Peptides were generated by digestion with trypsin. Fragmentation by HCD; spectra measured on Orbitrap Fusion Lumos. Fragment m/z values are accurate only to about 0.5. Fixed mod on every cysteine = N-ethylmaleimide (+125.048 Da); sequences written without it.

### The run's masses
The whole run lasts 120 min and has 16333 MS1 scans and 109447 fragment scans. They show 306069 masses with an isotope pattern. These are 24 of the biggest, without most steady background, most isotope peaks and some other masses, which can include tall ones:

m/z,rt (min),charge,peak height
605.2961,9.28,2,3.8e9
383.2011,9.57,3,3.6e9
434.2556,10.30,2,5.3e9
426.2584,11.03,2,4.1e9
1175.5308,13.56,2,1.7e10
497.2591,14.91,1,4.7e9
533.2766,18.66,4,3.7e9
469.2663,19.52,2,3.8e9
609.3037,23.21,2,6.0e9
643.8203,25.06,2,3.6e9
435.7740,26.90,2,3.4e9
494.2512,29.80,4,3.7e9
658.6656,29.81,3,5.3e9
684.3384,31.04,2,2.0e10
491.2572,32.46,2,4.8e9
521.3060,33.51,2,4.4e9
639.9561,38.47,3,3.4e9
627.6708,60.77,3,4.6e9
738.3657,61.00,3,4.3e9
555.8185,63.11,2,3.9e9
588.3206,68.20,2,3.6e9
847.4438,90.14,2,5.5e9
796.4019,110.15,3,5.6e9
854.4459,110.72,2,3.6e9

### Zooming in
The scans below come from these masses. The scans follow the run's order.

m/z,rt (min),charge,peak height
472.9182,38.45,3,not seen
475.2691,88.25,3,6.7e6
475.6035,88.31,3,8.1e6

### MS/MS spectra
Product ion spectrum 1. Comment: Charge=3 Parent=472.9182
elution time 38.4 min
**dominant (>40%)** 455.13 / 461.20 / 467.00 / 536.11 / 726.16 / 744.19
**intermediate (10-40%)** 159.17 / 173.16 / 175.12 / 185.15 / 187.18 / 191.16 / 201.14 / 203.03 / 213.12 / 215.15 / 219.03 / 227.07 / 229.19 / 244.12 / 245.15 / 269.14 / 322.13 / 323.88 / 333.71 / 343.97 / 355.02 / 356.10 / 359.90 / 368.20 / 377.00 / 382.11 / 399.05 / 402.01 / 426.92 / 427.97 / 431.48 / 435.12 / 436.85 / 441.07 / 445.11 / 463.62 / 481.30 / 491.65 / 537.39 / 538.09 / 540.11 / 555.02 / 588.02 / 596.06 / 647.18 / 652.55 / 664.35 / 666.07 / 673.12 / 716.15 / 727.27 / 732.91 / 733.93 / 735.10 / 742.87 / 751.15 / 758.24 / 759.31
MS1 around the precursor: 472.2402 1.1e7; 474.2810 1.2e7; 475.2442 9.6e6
Fragment matches: y(1) +R (175.12), y(2) +F (322.13), y(3) +I (435.12), y(4) +T (536.11), y(5) +Q (664.35), b(2) +MH (269.14), b(3) +L (382.11), b(4) +V (481.30), b(5) +G (538.09), b(6) +Q (666.07), b(6)^2 (333.71), b(7)^2 +S (377.00), b(8)^2 +Q (441.07), b(9)^2 +T (491.65), precursor-H2O^3 (467.00)
Ranked matches:
  MHLVGQSQTIFR | 99%

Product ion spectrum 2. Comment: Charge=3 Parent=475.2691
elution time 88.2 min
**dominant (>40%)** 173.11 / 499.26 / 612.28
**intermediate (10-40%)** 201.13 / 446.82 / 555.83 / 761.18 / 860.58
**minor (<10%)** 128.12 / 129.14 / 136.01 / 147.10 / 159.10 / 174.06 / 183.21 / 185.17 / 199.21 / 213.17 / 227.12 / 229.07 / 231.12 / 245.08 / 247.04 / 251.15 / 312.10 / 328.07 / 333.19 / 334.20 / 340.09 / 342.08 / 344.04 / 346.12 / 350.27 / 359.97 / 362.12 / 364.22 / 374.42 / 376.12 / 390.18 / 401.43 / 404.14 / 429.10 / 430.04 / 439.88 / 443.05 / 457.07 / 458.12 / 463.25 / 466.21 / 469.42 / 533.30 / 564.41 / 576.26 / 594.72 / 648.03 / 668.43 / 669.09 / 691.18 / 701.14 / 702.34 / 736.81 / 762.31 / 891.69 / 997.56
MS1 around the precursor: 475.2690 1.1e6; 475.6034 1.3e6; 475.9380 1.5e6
Fragment matches: y(1) +K (147.10), y(2) +W (333.19), y(3) +A (404.14), y(4) +E (533.30), y(6) +ID (761.18), y(7) +V (860.58), y(8) +H (997.56), y(8)^2 (499.26), y(9)^2 +L (555.83), y(10)^2 +L (612.28), y(11)^2 +I (669.09), b(2) +SI (201.13), b(8) (891.69), a(2) (173.11), precursor-H2O^3 (469.42), W immonium (159.10), y(6) 13C (762.31)
Ranked matches:
  SILLHVIDEAWK | 99%

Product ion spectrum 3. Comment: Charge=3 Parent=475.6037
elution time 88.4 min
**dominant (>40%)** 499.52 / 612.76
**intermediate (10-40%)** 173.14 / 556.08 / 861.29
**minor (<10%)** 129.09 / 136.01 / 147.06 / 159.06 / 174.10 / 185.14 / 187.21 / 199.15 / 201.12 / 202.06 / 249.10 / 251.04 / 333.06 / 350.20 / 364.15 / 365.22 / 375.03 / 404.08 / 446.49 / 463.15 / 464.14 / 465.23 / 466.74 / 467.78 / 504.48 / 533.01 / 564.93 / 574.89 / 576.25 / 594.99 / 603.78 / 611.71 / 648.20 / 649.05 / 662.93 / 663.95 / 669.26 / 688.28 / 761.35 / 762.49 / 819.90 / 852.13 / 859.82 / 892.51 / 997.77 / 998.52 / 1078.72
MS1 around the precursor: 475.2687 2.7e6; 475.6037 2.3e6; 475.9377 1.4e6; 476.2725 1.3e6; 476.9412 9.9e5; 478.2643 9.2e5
Fragment matches: y(2) +WK (333.06), y(5) +DEA (648.20), y(6) +I (761.35), y(8)^2 +HV (499.52), y(9)^2 +L (556.08), y(10)^2 +L (612.76), y(11)^2 +I (669.26), b(2) +SI (201.12), a(2) (173.14), W immonium (159.06)
Ranked matches:
  SILLHVIDEAWK with an M+1 precursor | 99%

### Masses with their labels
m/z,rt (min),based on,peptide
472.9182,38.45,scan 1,MHLVGQSQTIFR
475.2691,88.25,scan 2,SILLHVIDEAWK
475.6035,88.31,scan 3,SILLHVIDEAWK with an M+1 precursor